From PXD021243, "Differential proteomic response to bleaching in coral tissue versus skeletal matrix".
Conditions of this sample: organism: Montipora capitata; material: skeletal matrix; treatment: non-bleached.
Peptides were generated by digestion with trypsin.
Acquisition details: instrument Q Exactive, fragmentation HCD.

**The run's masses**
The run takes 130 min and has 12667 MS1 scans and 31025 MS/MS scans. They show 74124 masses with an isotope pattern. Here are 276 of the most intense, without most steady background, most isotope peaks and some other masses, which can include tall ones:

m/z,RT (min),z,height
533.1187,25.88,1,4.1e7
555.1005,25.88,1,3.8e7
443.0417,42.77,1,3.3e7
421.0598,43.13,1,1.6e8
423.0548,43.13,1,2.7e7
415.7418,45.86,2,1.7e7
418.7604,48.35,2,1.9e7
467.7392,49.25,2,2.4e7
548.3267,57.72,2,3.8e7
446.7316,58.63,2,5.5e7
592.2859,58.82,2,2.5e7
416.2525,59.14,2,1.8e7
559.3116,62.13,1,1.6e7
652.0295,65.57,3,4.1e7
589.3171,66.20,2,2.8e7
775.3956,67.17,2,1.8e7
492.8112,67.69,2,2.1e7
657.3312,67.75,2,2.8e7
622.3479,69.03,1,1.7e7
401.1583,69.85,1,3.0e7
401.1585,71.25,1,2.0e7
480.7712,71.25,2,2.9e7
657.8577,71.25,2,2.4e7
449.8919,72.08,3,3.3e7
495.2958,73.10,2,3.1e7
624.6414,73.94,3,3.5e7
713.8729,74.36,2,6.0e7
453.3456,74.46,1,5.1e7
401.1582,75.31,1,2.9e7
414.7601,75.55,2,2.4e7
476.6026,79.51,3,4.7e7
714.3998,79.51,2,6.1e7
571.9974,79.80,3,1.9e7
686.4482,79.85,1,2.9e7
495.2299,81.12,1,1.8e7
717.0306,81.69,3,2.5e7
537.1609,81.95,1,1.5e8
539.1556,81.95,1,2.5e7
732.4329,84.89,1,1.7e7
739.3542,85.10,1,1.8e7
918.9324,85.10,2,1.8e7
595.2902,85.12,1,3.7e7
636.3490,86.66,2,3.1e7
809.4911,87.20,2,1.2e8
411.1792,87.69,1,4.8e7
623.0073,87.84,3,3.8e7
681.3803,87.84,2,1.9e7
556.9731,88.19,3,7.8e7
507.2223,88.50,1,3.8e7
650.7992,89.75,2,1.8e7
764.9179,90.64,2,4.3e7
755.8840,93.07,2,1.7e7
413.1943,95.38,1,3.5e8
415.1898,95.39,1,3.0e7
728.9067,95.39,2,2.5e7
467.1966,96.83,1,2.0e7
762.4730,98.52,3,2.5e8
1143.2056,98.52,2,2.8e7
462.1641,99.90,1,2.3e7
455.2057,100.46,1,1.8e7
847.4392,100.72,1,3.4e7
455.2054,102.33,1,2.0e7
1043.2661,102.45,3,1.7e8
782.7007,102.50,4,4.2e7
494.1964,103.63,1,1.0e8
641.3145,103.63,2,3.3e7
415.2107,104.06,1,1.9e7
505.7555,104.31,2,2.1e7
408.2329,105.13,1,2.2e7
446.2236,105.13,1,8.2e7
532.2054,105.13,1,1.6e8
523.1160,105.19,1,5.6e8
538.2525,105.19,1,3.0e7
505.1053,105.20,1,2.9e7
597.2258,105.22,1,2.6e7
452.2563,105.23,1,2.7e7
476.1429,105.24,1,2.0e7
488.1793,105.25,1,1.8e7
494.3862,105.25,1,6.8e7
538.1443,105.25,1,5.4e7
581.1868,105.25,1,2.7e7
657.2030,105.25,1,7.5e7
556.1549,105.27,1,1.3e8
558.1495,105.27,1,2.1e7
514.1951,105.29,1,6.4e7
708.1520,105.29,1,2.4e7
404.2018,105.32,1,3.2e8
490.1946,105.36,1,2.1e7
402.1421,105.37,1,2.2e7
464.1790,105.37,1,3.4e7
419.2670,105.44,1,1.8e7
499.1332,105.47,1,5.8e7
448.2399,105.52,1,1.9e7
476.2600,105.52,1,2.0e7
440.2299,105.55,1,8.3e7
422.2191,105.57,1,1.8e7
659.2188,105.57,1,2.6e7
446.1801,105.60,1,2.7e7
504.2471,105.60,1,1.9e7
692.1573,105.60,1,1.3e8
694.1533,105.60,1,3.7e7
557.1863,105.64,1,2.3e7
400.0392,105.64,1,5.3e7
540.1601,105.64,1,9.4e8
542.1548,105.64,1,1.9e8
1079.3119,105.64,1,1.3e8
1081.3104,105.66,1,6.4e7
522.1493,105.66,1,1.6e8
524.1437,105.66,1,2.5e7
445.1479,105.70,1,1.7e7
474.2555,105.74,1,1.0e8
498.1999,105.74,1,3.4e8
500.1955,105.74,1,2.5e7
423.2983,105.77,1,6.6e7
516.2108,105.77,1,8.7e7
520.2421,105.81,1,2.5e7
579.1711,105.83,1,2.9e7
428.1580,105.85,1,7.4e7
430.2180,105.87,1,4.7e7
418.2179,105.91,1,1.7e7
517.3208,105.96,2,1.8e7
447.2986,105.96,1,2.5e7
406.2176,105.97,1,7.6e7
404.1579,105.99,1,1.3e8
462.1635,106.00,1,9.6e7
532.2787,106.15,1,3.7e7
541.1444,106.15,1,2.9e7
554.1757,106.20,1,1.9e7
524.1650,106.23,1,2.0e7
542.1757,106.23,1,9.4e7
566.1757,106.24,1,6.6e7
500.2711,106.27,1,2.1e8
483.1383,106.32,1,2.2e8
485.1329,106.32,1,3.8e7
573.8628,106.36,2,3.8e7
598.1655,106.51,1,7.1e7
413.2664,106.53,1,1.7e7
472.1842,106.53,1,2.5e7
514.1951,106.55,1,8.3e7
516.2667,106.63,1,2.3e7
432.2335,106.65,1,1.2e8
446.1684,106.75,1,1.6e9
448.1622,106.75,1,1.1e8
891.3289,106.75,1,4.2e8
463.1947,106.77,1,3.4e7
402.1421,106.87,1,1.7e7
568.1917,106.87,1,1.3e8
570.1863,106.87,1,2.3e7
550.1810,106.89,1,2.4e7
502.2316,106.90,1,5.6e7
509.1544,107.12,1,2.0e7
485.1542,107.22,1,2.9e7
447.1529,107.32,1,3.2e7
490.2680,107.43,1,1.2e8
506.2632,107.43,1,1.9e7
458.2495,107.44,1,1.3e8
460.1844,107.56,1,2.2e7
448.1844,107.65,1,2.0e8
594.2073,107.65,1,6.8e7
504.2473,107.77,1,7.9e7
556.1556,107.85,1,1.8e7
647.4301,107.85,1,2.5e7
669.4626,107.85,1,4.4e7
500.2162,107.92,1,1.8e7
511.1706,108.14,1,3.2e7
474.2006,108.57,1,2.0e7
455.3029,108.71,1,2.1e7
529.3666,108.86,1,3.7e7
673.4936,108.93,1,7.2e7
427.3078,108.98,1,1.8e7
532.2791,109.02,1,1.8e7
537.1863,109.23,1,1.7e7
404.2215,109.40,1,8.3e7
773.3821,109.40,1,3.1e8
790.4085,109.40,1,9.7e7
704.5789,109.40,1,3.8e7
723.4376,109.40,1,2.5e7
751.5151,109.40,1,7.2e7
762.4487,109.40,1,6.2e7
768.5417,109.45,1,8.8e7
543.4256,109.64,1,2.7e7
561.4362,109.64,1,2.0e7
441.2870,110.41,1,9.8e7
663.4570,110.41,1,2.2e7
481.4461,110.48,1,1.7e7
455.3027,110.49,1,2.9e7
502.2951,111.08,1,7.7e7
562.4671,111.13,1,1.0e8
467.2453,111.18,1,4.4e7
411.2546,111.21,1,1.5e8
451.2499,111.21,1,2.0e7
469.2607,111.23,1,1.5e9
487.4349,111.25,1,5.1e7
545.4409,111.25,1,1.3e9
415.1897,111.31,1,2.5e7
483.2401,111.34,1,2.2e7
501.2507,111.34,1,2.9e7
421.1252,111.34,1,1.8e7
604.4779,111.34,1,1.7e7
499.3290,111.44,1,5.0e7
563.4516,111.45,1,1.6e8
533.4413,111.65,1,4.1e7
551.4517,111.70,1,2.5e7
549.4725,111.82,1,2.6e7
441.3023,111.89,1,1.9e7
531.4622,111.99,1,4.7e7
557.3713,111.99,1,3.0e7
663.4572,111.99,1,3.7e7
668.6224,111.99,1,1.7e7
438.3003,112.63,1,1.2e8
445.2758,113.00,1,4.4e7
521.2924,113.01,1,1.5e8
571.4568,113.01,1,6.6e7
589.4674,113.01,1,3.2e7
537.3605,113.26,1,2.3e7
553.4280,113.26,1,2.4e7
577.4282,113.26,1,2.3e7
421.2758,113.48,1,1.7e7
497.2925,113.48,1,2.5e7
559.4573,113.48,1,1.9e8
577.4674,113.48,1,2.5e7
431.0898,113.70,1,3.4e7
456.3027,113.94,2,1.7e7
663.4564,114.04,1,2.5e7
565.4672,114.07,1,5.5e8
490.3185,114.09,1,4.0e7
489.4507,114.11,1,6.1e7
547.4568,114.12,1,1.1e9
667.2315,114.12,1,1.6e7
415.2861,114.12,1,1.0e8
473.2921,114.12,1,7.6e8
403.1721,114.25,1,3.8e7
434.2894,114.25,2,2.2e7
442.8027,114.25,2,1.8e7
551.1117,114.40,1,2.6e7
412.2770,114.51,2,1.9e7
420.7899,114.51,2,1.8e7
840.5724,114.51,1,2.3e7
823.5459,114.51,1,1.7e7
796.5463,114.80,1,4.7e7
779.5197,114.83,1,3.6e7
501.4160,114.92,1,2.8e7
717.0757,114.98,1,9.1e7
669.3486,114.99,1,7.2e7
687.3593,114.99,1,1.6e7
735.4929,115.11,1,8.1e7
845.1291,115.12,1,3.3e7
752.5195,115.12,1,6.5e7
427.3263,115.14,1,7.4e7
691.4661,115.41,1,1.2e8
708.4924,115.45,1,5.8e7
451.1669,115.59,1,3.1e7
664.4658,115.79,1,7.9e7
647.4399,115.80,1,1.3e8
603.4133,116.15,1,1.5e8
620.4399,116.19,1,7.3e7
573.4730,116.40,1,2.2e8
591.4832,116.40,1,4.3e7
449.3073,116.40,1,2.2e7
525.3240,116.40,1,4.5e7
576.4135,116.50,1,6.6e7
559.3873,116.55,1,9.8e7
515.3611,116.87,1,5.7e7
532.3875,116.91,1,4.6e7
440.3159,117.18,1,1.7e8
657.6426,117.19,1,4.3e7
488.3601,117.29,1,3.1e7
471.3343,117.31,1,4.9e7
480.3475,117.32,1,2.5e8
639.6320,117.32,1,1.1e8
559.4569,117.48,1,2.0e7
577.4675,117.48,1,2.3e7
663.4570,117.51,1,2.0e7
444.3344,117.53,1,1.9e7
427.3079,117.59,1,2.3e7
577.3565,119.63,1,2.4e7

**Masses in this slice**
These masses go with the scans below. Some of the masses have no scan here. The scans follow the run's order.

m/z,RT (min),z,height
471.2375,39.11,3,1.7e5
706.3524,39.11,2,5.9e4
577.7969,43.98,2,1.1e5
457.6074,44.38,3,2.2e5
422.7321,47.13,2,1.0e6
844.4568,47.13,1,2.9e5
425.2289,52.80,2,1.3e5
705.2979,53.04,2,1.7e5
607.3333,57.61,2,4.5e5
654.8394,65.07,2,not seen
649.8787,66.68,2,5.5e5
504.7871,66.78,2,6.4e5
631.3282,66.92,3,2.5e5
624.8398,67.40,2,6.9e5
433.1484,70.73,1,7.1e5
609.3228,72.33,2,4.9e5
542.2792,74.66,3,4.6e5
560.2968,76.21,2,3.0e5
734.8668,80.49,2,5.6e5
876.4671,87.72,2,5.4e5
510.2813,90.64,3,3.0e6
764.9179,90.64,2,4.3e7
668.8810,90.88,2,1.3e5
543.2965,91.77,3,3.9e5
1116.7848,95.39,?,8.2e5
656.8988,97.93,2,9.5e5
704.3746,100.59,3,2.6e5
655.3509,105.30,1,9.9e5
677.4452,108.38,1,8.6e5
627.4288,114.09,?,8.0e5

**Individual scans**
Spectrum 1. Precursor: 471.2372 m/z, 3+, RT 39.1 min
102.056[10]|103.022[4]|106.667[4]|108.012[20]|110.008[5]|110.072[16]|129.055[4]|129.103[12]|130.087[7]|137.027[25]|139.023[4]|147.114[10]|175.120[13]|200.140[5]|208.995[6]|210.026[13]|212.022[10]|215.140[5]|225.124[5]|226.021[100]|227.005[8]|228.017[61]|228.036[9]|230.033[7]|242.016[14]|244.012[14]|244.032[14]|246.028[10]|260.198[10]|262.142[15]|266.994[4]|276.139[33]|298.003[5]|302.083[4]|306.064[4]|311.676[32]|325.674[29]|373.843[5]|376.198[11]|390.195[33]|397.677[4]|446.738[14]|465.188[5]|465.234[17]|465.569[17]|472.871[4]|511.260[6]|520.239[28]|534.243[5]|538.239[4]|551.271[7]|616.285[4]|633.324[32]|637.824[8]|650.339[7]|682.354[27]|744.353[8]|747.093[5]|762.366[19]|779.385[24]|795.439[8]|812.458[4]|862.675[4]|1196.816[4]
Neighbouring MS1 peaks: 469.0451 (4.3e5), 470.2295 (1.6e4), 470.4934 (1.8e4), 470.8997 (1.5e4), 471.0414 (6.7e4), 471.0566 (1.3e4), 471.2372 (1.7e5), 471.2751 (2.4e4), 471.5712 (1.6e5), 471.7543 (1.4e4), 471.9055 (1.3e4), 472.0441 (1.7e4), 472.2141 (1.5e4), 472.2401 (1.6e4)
Peaks accounted for: 175.12 y1 +R, 520.24 y4 +ESE, 633.32 y5 +L, 762.37 y6 +E, 637.82 y10^2, 551.27 b4, 276.14 b4^2, 650.34 b5 +V, 325.67 b5^2, 779.39 b6 +E, 390.20 b6^2, 446.74 b7^2 +L, 511.26 b8^2 +E, 744.35 y6-H2O, 534.24 b4-NH3, 465.23 parent-H2O^3, 102.06 E immonium, 110.07 H immonium, 465.57 parent-H2O^3+i
Call: HRQEVELESER, probability 0.99

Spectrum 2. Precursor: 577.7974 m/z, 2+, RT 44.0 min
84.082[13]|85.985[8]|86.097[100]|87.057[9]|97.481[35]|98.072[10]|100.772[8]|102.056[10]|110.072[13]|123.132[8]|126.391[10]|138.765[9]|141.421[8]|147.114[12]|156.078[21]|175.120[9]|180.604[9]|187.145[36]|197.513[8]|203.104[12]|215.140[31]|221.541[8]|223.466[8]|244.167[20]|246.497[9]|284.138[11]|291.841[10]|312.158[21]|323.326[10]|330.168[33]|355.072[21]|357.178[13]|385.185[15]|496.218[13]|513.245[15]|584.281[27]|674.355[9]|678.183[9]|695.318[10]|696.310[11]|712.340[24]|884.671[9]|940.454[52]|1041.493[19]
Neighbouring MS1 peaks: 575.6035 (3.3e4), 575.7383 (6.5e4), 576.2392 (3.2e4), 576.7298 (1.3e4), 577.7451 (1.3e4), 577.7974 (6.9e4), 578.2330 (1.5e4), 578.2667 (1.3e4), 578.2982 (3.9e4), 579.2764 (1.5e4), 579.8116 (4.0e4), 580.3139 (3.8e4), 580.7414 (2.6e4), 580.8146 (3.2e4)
Peaks accounted for: 156.08 y1 +H, 284.14 y2 +Q, 385.19 y3 +T, 513.25 y4 +Q, 584.28 y5 +A, 712.34 y6 +Q, 940.45 y8 +DL, 1041.49 y9 +T, 215.14 b2 +IT, 330.17 b3 +D, 496.22 y4-NH3, 695.32 y6-NH3, 312.16 b3-H2O, 187.15 a2, 357.18 internal-DLQ, 86.10 L/I immonium, 110.07 H immonium
Call: ITDLQAQTQH, probability 0.99

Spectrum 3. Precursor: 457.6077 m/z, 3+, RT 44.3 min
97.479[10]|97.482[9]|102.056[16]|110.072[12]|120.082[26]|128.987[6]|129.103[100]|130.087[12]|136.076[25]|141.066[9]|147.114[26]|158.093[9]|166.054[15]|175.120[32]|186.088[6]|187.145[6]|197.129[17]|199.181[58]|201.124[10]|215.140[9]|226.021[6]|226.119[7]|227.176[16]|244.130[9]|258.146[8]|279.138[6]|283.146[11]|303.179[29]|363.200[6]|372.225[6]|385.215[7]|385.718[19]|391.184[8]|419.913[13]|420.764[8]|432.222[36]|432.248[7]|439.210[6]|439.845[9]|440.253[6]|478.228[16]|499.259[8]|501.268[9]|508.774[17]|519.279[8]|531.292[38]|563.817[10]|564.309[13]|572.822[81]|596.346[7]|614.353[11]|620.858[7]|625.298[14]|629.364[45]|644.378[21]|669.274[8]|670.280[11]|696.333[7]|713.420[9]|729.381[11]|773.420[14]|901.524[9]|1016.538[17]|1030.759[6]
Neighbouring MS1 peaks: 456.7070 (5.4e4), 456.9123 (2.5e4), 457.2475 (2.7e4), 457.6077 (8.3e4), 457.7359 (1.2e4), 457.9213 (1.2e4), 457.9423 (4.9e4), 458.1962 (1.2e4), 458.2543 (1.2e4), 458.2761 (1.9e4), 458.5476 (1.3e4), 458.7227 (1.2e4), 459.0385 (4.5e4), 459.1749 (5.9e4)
Peaks accounted for: 175.12 y1 +R, 303.18 y2 +Q, 432.22 y3 +E, 531.29 y4 +V, 644.38 y5 +L, 773.42 y6 +E, 1016.54 y8 +DK, 508.77 y8^2, 572.82 y9^2 +K, 629.36 y10^2 +L, 419.91 y10^3, 227.18 b2 +LL, 420.76 b7^2, 158.09 y1-NH3, 563.82 y9-H2O^2, 564.31 y9-NH3^2, 199.18 a2, 244.13 internal-KD, 258.15 internal-KE, 372.23 internal-KDK, 501.27 internal-KDKE, 102.06 E immonium
Call: LLKDKELVEQR, probability 0.99

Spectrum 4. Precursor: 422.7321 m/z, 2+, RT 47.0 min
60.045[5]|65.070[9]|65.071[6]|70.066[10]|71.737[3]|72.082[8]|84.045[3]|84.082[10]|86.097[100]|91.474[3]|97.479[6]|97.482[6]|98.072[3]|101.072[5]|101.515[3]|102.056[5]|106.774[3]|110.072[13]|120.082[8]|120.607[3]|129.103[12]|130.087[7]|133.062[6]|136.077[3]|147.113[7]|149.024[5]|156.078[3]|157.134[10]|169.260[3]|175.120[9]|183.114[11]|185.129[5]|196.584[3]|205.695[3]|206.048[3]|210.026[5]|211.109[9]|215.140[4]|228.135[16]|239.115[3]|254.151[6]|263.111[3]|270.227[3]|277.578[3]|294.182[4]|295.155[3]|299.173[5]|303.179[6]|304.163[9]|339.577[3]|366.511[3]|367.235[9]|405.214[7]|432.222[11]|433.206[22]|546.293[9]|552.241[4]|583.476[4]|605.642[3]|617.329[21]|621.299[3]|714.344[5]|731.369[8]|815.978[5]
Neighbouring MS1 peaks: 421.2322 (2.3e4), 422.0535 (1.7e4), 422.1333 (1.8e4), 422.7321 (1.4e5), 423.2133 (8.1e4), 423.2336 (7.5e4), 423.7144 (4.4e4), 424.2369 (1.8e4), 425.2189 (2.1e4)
Peaks accounted for: 175.12 y1 +R, 304.16 y2 +E, 433.21 y3 +E, 546.29 y4 +L, 617.33 y5 +A, 731.37 y6 +N, 228.14 b2 +LN, 299.17 b3 +A, 714.34 y6-NH3, 211.11 b2-NH3, 157.13 internal-AL-CO, 185.13 internal-AL, 84.05 E-H2O immonium, 86.10 L/I immonium, 102.06 E immonium
Call: LNALEER, probability 0.99

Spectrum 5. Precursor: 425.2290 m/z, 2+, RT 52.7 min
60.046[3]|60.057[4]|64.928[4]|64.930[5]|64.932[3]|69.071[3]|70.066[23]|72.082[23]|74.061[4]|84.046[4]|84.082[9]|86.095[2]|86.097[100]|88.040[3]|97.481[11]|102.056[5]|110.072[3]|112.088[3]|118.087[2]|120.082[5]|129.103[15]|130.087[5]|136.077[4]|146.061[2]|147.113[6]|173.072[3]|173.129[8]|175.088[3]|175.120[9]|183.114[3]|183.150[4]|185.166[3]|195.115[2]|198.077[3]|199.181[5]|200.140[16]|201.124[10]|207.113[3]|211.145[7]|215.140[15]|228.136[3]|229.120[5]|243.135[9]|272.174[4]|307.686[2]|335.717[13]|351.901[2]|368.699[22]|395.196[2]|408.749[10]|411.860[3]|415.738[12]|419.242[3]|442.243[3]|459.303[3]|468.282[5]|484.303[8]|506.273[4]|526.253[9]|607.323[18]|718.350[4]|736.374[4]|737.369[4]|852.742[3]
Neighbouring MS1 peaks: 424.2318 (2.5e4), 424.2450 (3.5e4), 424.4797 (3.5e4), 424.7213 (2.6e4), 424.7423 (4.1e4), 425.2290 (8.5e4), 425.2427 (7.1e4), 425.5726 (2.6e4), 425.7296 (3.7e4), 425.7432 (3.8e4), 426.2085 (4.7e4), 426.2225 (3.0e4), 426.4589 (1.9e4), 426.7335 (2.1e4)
Peaks accounted for: 175.12 y1 +R, 272.17 y2 +P, 419.24 y3 +F, 506.27 y4 +S, 607.32 y5 +T, 736.37 y6 +E, 243.14 b2 +IE, 718.35 y6-H2O, 215.14 a2, 60.05 S immonium, 70.07 P immonium, 74.06 T immonium, 84.05 E-H2O immonium, 86.10 L/I immonium, 102.06 E immonium, 112.09 R-NH3 immonium, 120.08 F immonium
Call: IETSFPR, probability 0.90

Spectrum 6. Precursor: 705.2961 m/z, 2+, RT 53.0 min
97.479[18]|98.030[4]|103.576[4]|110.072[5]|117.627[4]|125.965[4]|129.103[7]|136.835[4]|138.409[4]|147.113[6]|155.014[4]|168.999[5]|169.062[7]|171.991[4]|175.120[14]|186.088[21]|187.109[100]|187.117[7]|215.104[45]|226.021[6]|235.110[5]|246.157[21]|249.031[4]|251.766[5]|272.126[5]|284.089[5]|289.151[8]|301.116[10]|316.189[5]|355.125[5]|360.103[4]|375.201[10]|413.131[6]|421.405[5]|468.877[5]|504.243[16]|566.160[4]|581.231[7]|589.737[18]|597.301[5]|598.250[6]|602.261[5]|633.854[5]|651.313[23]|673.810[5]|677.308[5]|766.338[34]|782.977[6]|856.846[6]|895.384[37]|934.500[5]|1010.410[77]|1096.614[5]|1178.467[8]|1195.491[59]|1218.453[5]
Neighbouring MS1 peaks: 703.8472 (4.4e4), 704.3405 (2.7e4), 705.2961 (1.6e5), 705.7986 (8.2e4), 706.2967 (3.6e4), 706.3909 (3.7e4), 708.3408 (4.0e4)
Peaks accounted for: 175.12 y1 +R, 246.16 y2 +A, 375.20 y3 +E, 504.24 y4 +E, 651.31 y5 +F, 766.34 y6 +D, 895.38 y7 +E, 1010.41 y8 +D, 1195.49 y10 +GQ, 598.25 y10^2, 215.10 b2 +DV, 272.13 b3 +G, 1178.47 y10-NH3, 589.74 y10-NH3^2, 1218.45 b11-NH3, 187.11 a2, 186.09 internal-GQ, 301.12 internal-GQD, 360.10 internal-DED
Call: DVGQDEDFEEAR, probability 0.99

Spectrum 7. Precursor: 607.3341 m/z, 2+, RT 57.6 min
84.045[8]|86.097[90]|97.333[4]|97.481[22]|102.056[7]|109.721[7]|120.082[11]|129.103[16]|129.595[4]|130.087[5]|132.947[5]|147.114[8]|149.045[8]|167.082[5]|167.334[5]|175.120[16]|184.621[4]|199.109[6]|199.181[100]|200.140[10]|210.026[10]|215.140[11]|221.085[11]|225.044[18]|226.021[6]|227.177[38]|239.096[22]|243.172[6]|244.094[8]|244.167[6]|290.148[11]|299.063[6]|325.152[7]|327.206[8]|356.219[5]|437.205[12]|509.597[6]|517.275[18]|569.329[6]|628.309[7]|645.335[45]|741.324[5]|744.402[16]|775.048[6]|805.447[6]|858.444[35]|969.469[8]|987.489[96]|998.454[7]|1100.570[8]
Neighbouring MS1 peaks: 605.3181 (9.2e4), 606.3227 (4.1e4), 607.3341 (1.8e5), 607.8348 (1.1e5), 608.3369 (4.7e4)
Peaks accounted for: 175.12 y1 +R, 290.15 y2 +D, 517.28 y4 +NL, 645.34 y5 +Q, 744.40 y6 +V, 858.44 y7 +N, 987.49 y8 +E, 1100.57 y9 +I, 227.18 b2 +LI, 356.22 b3 +E, 569.33 b5 +NV, 628.31 y5-NH3, 969.47 y8-H2O, 199.18 a2, 244.09 internal-EN, 84.05 E-H2O immonium, 86.10 L/I immonium, 102.06 E immonium
Call: LIENVQNLDR, probability 0.99

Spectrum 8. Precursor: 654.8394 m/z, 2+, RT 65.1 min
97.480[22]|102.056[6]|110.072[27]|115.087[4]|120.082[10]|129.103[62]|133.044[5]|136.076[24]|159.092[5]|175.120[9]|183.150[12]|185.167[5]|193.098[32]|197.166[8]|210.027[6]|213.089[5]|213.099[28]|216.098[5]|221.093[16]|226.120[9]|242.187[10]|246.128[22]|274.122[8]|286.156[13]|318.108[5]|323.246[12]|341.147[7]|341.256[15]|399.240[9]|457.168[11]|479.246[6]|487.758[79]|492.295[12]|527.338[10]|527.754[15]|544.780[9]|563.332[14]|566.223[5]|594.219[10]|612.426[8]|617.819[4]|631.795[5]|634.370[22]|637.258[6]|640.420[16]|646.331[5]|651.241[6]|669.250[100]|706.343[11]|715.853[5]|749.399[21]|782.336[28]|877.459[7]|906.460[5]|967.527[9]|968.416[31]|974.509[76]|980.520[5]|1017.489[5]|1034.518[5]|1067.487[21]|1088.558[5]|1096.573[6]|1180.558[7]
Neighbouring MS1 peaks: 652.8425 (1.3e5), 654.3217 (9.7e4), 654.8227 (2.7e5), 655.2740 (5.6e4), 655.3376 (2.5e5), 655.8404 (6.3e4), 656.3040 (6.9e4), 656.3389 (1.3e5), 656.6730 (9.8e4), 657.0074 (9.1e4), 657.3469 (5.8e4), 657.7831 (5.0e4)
Peaks accounted for: 213.10 y2 +HG, 457.17 y4 +DE, 669.25 y6 +PD, 782.34 y7 +I, 968.42 y8 +W, 1067.49 y9 +V, 1180.56 y10 +L, 242.19 b2 +KL, 341.26 b3 +V, 527.34 b4 +W, 640.42 b5 +I, 967.53 b8 +PDD, 1096.57 b9 +E, 651.24 y6-H2O, 323.25 b3-H2O, 612.43 a5, 399.24 internal-LVW, 594.22 internal-PDDEH, 102.06 E immonium, 110.07 H immonium, 159.09 W immonium
Call: KLVWIPDDEHG, probability 0.99

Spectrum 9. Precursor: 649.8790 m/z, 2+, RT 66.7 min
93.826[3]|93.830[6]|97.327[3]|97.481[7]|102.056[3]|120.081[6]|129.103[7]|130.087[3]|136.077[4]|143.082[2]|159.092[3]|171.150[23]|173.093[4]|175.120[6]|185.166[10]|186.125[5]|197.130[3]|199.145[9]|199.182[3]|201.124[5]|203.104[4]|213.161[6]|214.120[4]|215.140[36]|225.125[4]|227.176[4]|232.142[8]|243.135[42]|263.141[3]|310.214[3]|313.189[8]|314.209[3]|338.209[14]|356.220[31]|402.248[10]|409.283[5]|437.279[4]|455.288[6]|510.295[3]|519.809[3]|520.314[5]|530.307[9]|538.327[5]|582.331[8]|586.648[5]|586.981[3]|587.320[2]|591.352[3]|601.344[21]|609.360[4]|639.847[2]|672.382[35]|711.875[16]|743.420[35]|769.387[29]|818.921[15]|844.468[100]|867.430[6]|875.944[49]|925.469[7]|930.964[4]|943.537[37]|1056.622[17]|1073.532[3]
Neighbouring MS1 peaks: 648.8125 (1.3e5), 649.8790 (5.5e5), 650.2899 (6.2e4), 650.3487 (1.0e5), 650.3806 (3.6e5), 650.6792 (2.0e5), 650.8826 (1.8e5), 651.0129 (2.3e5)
Peaks accounted for: 175.12 y1 +R, 232.14 y2 +G, 402.25 y4 +GI, 530.31 y5 +Q, 601.34 y6 +A, 672.38 y7 +A, 743.42 y8 +A, 844.47 y9 +T, 943.54 y10 +V, 1056.62 y11 +I, 243.14 b2 +EI, 356.22 b3 +I, 455.29 b4 +V, 519.81 y11-H2O^2, 225.13 b2-H2O, 338.21 b3-H2O, 437.28 b4-H2O, 538.33 b5-H2O, 609.36 b6-H2O, 102.06 a1, 215.14 a2, 143.08 internal-AA, 173.09 internal-TA, 185.17 internal-IV-CO, 199.18 internal-II-CO, 201.12 internal-VT, 213.16 internal-IV, 214.12 internal-AAA, 227.18 internal-II, 314.21 internal-IVT
Call: EIIVTAAAQGIGR, probability 0.99

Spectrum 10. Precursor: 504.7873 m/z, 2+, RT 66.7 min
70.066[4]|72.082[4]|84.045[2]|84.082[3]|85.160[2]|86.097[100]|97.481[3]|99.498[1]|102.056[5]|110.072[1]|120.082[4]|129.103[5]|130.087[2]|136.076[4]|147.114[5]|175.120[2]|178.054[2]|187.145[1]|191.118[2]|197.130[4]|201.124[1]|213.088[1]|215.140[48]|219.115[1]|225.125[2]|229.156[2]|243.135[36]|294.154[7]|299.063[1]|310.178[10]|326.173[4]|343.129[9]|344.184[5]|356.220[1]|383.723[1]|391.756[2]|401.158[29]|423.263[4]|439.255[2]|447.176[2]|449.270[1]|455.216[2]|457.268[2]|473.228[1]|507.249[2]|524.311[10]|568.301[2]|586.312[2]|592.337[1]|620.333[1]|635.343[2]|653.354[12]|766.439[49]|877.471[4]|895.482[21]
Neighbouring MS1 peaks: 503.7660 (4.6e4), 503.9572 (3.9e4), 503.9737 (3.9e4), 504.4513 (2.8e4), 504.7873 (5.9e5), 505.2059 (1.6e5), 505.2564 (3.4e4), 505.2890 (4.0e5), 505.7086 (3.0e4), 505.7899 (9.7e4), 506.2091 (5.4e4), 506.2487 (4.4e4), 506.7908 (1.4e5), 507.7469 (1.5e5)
Peaks accounted for: 147.11 y1 +K, 310.18 y2 +Y, 423.26 y3 +L, 524.31 y4 +T, 653.35 y5 +E, 766.44 y6 +I, 383.72 y6^2, 895.48 y7 +E, 243.14 b2 +IE, 356.22 b3 +I, 586.31 b5 +ET, 129.10 y1-H2O, 130.09 y1-NH3, 635.34 y5-H2O, 877.47 y7-H2O, 225.13 b2-H2O, 568.30 b5-H2O, 215.14 a2, 326.17 internal-IET-H2O, 344.18 internal-IET, 457.27 internal-IETL, 473.23 internal-EIET, 507.25 internal-ETLY, 84.05 E-H2O immonium, 84.08 K-NH3 immonium, 86.10 L/I immonium, 102.06 E immonium, 136.08 Y immonium
Call: IEIETLYK, probability 0.99

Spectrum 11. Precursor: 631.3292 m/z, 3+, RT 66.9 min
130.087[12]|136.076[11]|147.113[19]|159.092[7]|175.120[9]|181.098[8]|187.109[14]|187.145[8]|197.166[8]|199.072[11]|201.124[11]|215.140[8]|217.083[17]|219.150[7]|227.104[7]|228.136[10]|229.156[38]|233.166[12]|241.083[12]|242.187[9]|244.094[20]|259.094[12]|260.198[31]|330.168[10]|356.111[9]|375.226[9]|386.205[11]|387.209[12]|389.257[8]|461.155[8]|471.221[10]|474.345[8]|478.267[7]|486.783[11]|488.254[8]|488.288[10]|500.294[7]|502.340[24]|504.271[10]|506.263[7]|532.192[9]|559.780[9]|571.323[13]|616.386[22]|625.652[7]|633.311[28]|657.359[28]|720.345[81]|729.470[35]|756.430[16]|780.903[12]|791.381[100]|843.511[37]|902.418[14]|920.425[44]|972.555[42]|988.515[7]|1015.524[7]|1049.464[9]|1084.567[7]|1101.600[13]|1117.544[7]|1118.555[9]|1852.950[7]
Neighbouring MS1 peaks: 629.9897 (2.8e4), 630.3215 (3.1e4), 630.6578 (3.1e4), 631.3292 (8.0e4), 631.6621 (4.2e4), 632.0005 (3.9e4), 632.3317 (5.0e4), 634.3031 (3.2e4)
Peaks accounted for: 147.11 y1 +K, 260.20 y2 +I, 375.23 y3 +D, 504.27 y4 +E, 633.31 y5 +E, 720.35 y6 +S, 791.38 y7 +A, 920.43 y8 +E, 1049.46 y9 +E, 242.19 b2 +KL, 389.26 b3 +F, 502.34 b4 +I, 616.39 b6 +GG, 729.47 b7 +L, 843.51 b8 +N, 972.56 b9 +E, 486.78 b9^2, 1101.60 b10 +E, 130.09 y1-NH3, 902.42 y8-H2O, 478.27 b9-NH3^2, 1084.57 b10-NH3, 474.35 a4, 625.65 parent-NH3^3, 199.07 internal-SE-H2O, 217.08 internal-SE, 228.14 internal-LN, 241.08 internal-EE-H2O, 244.09 internal-NE, 259.09 internal-EE, 461.16 internal-SEED
Call: KLFIGGLNEEASEEDIK, probability 0.99

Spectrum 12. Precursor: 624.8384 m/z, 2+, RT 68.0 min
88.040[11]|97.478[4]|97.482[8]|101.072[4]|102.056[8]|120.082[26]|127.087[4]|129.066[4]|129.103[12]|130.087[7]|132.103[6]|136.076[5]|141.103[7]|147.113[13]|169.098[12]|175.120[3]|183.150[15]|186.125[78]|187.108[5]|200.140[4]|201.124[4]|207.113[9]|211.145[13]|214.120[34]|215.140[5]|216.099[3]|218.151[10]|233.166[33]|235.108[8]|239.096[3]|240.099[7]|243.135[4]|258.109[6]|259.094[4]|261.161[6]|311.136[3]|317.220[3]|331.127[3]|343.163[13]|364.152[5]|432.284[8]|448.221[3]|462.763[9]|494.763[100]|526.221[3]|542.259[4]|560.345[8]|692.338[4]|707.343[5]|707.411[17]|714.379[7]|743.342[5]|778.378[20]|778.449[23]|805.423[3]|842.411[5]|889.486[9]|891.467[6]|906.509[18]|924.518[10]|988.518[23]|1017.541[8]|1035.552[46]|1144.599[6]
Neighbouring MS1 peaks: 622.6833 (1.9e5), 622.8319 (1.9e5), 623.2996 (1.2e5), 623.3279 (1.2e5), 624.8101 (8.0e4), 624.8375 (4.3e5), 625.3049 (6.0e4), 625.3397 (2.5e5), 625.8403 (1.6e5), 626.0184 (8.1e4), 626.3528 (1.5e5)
Peaks accounted for: 147.11 y1 +K, 218.15 y2 +A, 432.28 y4 +TI, 560.35 y5 +Q, 707.41 y6 +F, 778.45 y7 +A, 906.51 y8 +Q, 1035.55 y9 +E, 214.12 b2 +NV, 343.16 b3 +E, 542.26 b5 +QA, 129.10 y1-H2O, 130.09 y1-NH3, 200.14 y2-H2O, 201.12 y2-NH3, 889.49 y8-NH3, 1017.54 y9-H2O, 186.13 a2, 215.14 internal-TI, 240.10 internal-EQ-H2O, 258.11 internal-EQ, 448.22 internal-AFQT, 101.07 Q immonium, 102.06 E immonium, 120.08 F immonium
Call: NVEQAFQTIAK, probability 0.99

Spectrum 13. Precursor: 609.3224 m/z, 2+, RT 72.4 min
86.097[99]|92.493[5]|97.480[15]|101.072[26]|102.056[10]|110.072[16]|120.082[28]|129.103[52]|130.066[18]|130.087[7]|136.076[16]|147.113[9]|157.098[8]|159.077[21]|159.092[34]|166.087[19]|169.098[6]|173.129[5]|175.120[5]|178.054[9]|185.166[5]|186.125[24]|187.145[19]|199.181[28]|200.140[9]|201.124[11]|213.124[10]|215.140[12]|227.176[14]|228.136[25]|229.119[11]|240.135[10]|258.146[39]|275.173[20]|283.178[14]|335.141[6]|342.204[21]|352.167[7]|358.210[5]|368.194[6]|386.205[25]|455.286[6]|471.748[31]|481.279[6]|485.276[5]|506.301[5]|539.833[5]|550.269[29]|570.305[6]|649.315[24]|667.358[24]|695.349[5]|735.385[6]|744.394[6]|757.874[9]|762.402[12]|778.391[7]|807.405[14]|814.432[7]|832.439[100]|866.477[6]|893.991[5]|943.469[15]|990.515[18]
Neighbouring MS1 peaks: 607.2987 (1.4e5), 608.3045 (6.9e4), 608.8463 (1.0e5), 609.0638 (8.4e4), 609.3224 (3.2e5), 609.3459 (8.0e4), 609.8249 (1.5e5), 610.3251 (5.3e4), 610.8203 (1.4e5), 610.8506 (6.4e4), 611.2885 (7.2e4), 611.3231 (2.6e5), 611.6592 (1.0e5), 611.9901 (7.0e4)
Peaks accounted for: 166.09 y1 +F, 352.17 y2 +W, 550.27 y4 +PT, 735.39 y6 +GK, 368.19 y6^2, 832.44 y7 +P, 159.08 b2 +TG, 258.15 b3 +V, 386.21 b4 +Q, 866.48 b9, 814.43 y7-H2O, 943.47 y8-NH3, 471.75 y8-H2O^2, 240.14 b3-H2O, 358.21 a4, 283.18 internal-PGK, 481.28 internal-PGKPT, 667.36 internal-PGKPTW, 101.07 Q immonium, 120.08 F immonium, 159.09 W immonium
Call: TGVQPGKPTWF, probability 0.99

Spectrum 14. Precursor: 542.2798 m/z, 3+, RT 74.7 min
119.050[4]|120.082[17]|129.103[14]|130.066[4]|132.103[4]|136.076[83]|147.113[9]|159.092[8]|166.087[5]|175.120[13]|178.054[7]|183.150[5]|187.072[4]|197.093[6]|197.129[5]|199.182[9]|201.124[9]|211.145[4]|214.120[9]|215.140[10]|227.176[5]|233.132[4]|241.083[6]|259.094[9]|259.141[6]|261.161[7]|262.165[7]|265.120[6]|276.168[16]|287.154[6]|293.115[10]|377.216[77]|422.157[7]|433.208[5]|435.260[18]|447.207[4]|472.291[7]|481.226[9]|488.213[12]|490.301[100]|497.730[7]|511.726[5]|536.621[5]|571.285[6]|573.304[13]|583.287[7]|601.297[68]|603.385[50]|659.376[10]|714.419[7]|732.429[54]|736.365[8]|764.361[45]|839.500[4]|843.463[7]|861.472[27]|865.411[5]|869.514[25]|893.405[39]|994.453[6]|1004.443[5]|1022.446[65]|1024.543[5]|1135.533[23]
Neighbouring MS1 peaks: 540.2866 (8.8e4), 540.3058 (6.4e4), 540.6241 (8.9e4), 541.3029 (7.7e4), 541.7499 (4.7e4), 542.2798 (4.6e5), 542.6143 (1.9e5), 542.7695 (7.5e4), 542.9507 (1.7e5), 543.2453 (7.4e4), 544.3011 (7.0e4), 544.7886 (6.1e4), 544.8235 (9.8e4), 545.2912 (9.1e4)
Peaks accounted for: 175.12 y1 +R, 276.17 y2 +T, 377.22 y3 +T, 490.30 y4 +L, 603.39 y5 +L, 732.43 y6 +E, 861.47 y7 +E, 1024.54 y8 +Y, 488.21 b4, 601.30 b5 +I, 764.36 b6 +Y, 893.41 b7 +E, 447.21 b7^2, 1022.45 b8 +E, 511.73 b8^2, 1135.53 b9 +L, 259.14 y2-NH3, 472.29 y4-H2O, 714.42 y6-H2O, 843.46 y7-H2O, 583.29 b5-H2O, 1004.44 b8-H2O, 573.30 a5, 736.37 a6, 865.41 a7, 994.45 a8, 197.13 internal-LT-H2O, 199.18 internal-LL-CO, 201.12 internal-SI, 215.14 internal-LT, 227.18 internal-LL, 241.08 internal-EE-H2O, 259.09 internal-EE, 265.12 internal-YE-CO, 293.12 internal-YE, 422.16 internal-YEE, 136.08 Y immonium
Call: ERDSIYEELLTTR, probability 0.99

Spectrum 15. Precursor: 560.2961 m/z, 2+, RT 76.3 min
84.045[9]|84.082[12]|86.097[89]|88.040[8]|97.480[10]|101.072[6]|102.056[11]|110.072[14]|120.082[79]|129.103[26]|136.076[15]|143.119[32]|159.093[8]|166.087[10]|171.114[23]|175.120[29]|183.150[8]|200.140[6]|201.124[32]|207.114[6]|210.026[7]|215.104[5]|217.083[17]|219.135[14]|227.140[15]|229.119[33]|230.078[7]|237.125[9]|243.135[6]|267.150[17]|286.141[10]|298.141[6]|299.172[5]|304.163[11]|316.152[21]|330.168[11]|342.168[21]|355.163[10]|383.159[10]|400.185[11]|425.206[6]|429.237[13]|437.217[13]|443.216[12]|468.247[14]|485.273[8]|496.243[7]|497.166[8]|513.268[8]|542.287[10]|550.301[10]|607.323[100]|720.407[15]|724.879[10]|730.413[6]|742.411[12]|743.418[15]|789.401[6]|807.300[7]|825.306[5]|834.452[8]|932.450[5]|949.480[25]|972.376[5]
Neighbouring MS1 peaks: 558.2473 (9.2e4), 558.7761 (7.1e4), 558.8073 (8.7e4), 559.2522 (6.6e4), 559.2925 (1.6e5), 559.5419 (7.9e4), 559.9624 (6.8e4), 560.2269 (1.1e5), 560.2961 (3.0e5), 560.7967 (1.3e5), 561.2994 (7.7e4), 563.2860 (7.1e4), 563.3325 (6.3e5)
Peaks accounted for: 175.12 y1 +R, 437.22 y3 +FD, 550.30 y4 +I, 607.32 y5 +G, 304.16 y5^2, 720.41 y6 +I, 834.45 y7 +N, 949.48 y8 +D, 171.11 b2 +GL, 286.14 b3 +D, 400.19 b4 +N, 513.27 b5 +I, 932.45 y8-NH3, 383.16 b4-NH3, 496.24 b5-NH3, 143.12 a2, 485.27 a5, 201.12 internal-LD-CO, 229.12 internal-LD, 230.08 internal-DN, 86.10 L/I immonium, 88.04 D immonium, 120.08 F immonium
Call: GLDNIGIFDR, probability 0.99

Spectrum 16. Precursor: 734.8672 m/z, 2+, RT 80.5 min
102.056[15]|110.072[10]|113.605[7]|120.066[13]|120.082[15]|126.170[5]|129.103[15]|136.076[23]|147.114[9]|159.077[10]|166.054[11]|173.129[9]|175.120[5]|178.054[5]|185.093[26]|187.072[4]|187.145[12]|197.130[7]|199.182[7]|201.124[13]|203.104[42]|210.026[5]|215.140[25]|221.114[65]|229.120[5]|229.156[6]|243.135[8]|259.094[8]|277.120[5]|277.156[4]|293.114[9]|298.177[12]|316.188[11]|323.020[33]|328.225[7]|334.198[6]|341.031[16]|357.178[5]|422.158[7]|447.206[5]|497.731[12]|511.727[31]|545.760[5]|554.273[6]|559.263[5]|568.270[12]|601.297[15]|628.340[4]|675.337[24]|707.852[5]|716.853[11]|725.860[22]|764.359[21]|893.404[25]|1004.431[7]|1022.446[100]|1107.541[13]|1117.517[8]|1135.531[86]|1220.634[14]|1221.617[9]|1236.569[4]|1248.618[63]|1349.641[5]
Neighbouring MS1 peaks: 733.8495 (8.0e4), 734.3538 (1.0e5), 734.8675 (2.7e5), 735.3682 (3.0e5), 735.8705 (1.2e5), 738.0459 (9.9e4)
Against scan 14, this peptide measures about 156.10 Da lighter. Recurring here: that scan's b5, b6, b7, b7^2, b8, b8^2 and b9. Shifted by that mass: that scan's y2 to 120.07 (y1 here), y3 to 221.11 (y2 here), y4 to 334.20 (y3 here).
Peaks accounted for: 120.07 y1 +T, 221.11 y2 +T, 334.20 y3 +L, 601.30 b5, 764.36 b6 +Y, 893.40 b7 +E, 447.21 b7^2, 1022.45 b8 +E, 511.73 b8^2, 1135.53 b9 +L, 568.27 b9^2, 1248.62 b10 +L, 675.34 b11^2 +T, 203.10 y2-H2O, 316.19 y3-H2O, 1004.43 b8-H2O, 1117.52 b9-H2O, 559.26 b9-H2O^2, 102.06 a1, 1107.54 a9, 725.86 parent-H2O^2, 173.13 internal-SI-CO, 187.15 internal-LT-CO, 197.13 internal-LT-H2O, 201.12 internal-SI, 215.14 internal-LT, 243.14 internal-EL, 259.09 internal-EE, 277.16 internal-IY, 293.11 internal-YE, 328.23 internal-LLT, 422.16 internal-YEE, 136.08 Y immonium
Call: ERDSIYEELLTT, probability 0.99

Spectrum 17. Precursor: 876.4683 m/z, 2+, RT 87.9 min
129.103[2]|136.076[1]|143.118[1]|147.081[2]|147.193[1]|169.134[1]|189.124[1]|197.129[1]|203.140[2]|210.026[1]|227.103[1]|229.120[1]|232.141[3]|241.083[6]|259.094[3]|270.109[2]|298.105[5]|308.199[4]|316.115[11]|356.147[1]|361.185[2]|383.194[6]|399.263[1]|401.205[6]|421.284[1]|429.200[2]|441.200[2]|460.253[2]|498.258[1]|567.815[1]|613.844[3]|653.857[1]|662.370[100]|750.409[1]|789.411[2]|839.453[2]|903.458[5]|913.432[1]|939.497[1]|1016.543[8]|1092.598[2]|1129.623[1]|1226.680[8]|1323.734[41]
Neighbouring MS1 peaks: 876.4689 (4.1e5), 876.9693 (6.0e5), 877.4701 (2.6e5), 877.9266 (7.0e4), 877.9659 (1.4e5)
Peaks accounted for: 232.14 y2 +GR, 361.19 y3 +E, 460.25 y4 +V, 789.41 y7 +SLE, 903.46 y8 +N, 1016.54 y9 +L, 1129.62 y10 +I, 1226.68 y11 +P, 613.84 y11^2, 1323.73 y12 +P, 662.37 y12^2, 316.12 b3 +DEA, 429.20 b4 +L, 653.86 y12-NH3^2, 298.11 b3-H2O, 401.21 a4, 229.12 internal-EV, 308.20 internal-LPP, 421.28 internal-LPPI
Call: DEALPPILNSLEVEGR, probability 0.99

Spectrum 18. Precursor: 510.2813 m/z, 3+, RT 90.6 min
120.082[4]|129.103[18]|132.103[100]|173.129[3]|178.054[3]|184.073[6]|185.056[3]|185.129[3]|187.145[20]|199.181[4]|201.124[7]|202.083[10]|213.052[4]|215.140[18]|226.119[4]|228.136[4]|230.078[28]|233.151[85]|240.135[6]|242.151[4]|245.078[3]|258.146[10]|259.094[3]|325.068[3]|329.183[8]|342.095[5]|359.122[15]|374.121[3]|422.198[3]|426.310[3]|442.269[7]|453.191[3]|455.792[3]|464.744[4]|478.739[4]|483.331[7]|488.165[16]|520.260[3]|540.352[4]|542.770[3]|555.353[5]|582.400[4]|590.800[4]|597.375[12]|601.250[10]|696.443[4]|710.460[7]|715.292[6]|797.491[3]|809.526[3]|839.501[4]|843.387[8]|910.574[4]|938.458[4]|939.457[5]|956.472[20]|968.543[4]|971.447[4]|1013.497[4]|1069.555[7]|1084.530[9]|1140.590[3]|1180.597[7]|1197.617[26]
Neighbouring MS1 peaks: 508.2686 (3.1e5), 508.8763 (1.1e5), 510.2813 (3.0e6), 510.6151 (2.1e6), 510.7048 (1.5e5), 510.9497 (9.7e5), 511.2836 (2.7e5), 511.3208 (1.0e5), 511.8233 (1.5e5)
Peaks accounted for: 132.10 y1 +I, 233.15 y2 +T, 230.08 b2 +ND, 359.12 b3 +E, 488.17 b4 +E, 601.25 b5 +L, 715.29 b6 +N, 843.39 b7 +K, 422.20 b7^2, 956.47 b8 +L, 478.74 b8^2, 1069.56 b9 +L, 1140.59 b10 +A, 1197.62 b11 +G, 215.14 y2-H2O, 442.27 y5-H2O, 555.35 y6-H2O, 910.57 y9-H2O, 455.79 y9-H2O^2, 213.05 b2-NH3, 342.10 b3-NH3, 938.46 b8-H2O, 1180.60 b11-NH3, 590.80 b11-NH3^2, 202.08 a2, 173.13 internal-VT-CO, 185.13 internal-LA, 201.12 internal-VT, 228.14 internal-LN, 240.14 internal-GVT-H2O, 242.15 internal-LAG, 245.08 internal-DE, 258.15 internal-GVT, 259.09 internal-EE, 329.18 internal-AGVT, 374.12 internal-DEE, 426.31 internal-KLLA
Call: NDEELNKLLAGVTI, probability 0.99

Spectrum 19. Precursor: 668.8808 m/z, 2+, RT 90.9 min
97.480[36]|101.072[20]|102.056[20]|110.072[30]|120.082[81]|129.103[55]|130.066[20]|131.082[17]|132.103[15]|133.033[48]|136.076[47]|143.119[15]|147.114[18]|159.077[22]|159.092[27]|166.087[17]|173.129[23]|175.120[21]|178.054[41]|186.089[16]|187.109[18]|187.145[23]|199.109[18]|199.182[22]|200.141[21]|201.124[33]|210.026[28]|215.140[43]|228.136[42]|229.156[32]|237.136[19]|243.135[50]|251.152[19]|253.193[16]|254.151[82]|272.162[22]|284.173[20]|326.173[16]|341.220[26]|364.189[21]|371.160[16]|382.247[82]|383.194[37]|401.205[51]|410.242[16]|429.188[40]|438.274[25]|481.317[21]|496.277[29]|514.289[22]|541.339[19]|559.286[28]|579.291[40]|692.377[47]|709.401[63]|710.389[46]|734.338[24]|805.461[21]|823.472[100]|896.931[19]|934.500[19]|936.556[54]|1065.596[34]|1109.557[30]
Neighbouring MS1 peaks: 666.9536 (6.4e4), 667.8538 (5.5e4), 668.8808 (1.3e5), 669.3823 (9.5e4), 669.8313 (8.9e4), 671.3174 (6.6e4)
Peaks accounted for: 132.10 y1 +I, 382.25 y3 +HL, 481.32 y4 +V, 710.39 y6 +ND, 823.47 y7 +L, 936.56 y8 +I, 1065.60 y9 +E, 159.08 b2 +GT, 272.16 b3 +I, 401.21 b4 +E, 514.29 b5 +I, 692.38 y6-H2O, 805.46 y7-H2O, 254.15 b3-H2O, 383.19 b4-H2O, 496.28 b5-H2O, 131.08 a2, 341.22 internal-ILN, 102.06 E immonium, 110.07 H immonium
Call: GTIEILNDVHLI, probability 0.99

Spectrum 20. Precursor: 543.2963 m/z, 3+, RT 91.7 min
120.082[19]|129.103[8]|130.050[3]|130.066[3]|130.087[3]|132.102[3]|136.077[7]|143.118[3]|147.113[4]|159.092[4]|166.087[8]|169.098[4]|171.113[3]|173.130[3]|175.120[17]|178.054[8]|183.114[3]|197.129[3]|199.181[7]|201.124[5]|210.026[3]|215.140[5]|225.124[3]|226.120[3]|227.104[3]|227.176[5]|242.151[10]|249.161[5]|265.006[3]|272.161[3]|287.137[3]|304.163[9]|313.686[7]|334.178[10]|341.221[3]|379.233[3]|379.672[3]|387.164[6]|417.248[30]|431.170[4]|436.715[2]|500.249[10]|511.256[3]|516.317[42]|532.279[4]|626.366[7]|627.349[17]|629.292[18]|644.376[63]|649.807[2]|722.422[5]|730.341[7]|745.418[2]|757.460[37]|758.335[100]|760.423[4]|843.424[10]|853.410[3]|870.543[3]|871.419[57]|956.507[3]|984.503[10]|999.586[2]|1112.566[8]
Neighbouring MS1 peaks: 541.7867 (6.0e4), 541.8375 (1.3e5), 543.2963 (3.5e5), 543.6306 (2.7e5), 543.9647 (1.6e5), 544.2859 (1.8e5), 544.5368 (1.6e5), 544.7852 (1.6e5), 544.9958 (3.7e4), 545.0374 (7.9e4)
Peaks accounted for: 175.12 y1 +R, 644.38 y5, 757.46 y6 +L, 379.23 y6^2, 870.54 y7 +L, 758.34 b7, 379.67 b7^2, 871.42 b8 +L, 984.50 b9 +L, 626.37 y5-H2O, 627.35 y5-NH3, 313.69 y5-H2O^2, 853.41 b8-H2O, 730.34 a7, 843.42 a8, 956.51 a9, 173.13 internal-SL-CO, 183.11 internal-SL-H2O, 199.18 internal-LL-CO, 201.12 internal-SL, 227.18 internal-LL, 341.22 internal-LVQ
Call: NSEKDPSLLELVQR, probability 0.90

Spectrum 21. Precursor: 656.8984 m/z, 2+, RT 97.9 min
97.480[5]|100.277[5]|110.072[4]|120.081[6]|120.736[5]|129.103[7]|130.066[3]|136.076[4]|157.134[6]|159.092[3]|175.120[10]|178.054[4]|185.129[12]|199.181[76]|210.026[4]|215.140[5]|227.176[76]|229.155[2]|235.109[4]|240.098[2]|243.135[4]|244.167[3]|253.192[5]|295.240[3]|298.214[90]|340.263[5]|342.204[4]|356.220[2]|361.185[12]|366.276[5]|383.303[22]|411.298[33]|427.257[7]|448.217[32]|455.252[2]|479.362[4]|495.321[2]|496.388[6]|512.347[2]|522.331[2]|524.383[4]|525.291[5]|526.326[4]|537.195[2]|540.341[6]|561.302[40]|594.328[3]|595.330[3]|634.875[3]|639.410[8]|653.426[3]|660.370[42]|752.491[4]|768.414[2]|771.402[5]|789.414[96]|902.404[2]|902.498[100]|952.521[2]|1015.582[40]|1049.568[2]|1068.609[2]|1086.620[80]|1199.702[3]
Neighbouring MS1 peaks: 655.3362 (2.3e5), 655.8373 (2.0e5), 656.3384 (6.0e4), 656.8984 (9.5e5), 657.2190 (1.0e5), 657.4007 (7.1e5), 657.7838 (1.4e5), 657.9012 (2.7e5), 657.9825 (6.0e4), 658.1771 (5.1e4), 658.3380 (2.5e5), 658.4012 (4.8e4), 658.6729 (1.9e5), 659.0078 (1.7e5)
Peaks accounted for: 175.12 y1 +R, 361.19 y3 +GE, 448.22 y4 +S, 561.30 y5 +L, 660.37 y6 +V, 789.41 y7 +E, 902.50 y8 +L, 1015.58 y9 +L, 1086.62 y10 +A, 1199.70 y11 +I, 227.18 b2 +LI, 298.21 b3 +A, 411.30 b4 +L, 524.38 b5 +L, 653.43 b6 +E, 752.49 b7 +V, 771.40 y7-H2O, 1068.61 y10-H2O, 199.18 a2, 383.30 a4, 496.39 a5, 157.13 internal-IA-CO, 185.13 internal-IA, 215.14 internal-LE-CO, 243.14 internal-LE, 342.20 internal-LEV, 356.22 internal-LLE, 427.26 internal-ALLE
Call: LIALLEVLSGER, probability 0.99

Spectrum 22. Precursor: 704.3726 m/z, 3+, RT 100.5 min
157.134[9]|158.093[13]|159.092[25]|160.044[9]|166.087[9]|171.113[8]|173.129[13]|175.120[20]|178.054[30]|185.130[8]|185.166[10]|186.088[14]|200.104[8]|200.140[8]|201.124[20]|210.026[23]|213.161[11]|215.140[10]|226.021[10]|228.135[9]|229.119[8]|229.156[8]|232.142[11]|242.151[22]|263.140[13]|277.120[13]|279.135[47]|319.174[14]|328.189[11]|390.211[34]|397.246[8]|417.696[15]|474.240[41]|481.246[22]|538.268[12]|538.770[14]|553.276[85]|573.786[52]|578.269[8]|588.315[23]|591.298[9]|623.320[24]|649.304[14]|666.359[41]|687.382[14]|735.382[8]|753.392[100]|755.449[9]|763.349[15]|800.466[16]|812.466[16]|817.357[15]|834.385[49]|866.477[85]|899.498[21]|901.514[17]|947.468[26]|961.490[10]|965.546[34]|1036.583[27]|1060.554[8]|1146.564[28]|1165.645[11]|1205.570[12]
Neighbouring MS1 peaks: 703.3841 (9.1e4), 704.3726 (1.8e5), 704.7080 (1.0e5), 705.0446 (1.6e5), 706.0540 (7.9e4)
Peaks accounted for: 175.12 y1 +R, 232.14 y2 +G, 319.17 y3 +S, 390.21 y4 +A, 553.28 y5 +Y, 666.36 y6 +L, 753.39 y7 +S, 866.48 y8 +L, 965.55 y9 +V, 1036.58 y10 +A, 186.09 b2 +NA, 763.35 b7, 834.39 b8 +A, 947.47 b9 +I, 1146.56 b11 +QA, 735.38 y7-H2O, 817.36 b8-NH3, 158.09 a2, 157.13 internal-AI-CO, 171.11 internal-VA, 173.13 internal-LS-CO, 185.13 internal-AI, 185.17 internal-VL-CO, 200.10 internal-QA, 201.12 internal-LS, 213.16 internal-VL, 242.15 internal-IQ, 263.14 internal-YV, 578.27 internal-PAM(ox)YV, 649.30 internal-PAM(ox)YVA
Call: NAPAM(ox)YVAIQAVLSLYASGR, probability 0.98

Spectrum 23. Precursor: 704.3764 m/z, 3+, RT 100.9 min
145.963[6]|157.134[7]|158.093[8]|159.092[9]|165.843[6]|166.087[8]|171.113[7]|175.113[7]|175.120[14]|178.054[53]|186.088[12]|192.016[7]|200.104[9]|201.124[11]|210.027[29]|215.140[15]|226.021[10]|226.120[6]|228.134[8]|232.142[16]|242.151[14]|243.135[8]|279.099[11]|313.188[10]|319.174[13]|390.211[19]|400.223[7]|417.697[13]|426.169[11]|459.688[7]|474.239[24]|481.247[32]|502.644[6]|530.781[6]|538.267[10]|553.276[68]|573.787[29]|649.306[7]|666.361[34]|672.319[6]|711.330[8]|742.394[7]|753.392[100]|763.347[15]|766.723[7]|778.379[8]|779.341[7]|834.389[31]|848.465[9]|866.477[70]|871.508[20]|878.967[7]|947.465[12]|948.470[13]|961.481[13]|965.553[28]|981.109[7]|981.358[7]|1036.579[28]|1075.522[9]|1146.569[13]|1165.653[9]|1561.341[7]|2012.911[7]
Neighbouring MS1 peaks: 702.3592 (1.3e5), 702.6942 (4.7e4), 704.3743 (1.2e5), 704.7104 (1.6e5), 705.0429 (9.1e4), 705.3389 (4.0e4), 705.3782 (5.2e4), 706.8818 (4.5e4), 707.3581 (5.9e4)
The same precursor as scan 22 and at about the same time. The peaks in common include that scan's y3, y4, y5, y6, y7, y8, y9 and y10.
Peaks accounted for: 175.12 y1 +R, 232.14 y2 +G, 319.17 y3 +S, 390.21 y4 +A, 553.28 y5 +Y, 666.36 y6 +L, 753.39 y7 +S, 866.48 y8 +L, 965.55 y9 +V, 1036.58 y10 +A, 186.09 b2 +NA, 763.35 b7, 834.39 b8 +A, 947.47 b9 +I, 1075.52 b10 +Q, 1146.57 b11 +A, 848.47 y8-H2O, 158.09 a2, 171.11 internal-VA, 200.10 internal-QA, 201.12 internal-LS, 242.15 internal-IQ, 313.19 internal-AIQ, 649.31 internal-PAM(ox)YVA, 948.47 b9+i
Call: NAPAM(ox)YVAIQAVLSLYASGR, probability 0.98

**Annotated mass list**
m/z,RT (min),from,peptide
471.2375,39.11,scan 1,HRQEVELESER
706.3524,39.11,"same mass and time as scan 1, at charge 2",HRQEVELESER
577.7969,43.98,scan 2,ITDLQAQTQH
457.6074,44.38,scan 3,LLKDKELVEQR
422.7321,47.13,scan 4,LNALEER
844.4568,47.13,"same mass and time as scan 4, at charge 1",LNALEER
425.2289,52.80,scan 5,IETSFPR
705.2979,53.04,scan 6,DVGQDEDFEEAR
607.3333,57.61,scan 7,LIENVQNLDR
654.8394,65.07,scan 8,KLVWIPDDEHG
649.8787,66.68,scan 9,EIIVTAAAQGIGR
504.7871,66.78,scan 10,IEIETLYK
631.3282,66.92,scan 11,KLFIGGLNEEASEEDIK
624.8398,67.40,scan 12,NVEQAFQTIAK
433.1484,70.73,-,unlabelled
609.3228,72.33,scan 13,TGVQPGKPTWF
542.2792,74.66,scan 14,ERDSIYEELLTTR
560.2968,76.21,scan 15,GLDNIGIFDR
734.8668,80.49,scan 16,ERDSIYEELLTT
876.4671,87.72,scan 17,DEALPPILNSLEVEGR
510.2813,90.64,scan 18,NDEELNKLLAGVTI
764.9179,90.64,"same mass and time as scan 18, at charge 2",NDEELNKLLAGVTI
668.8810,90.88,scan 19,GTIEILNDVHLI
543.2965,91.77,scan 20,NSEKDPSLLELVQR
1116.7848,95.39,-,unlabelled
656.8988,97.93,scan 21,LIALLEVLSGER
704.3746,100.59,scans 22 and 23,NAPAM(ox)YVAIQAVLSLYASGR
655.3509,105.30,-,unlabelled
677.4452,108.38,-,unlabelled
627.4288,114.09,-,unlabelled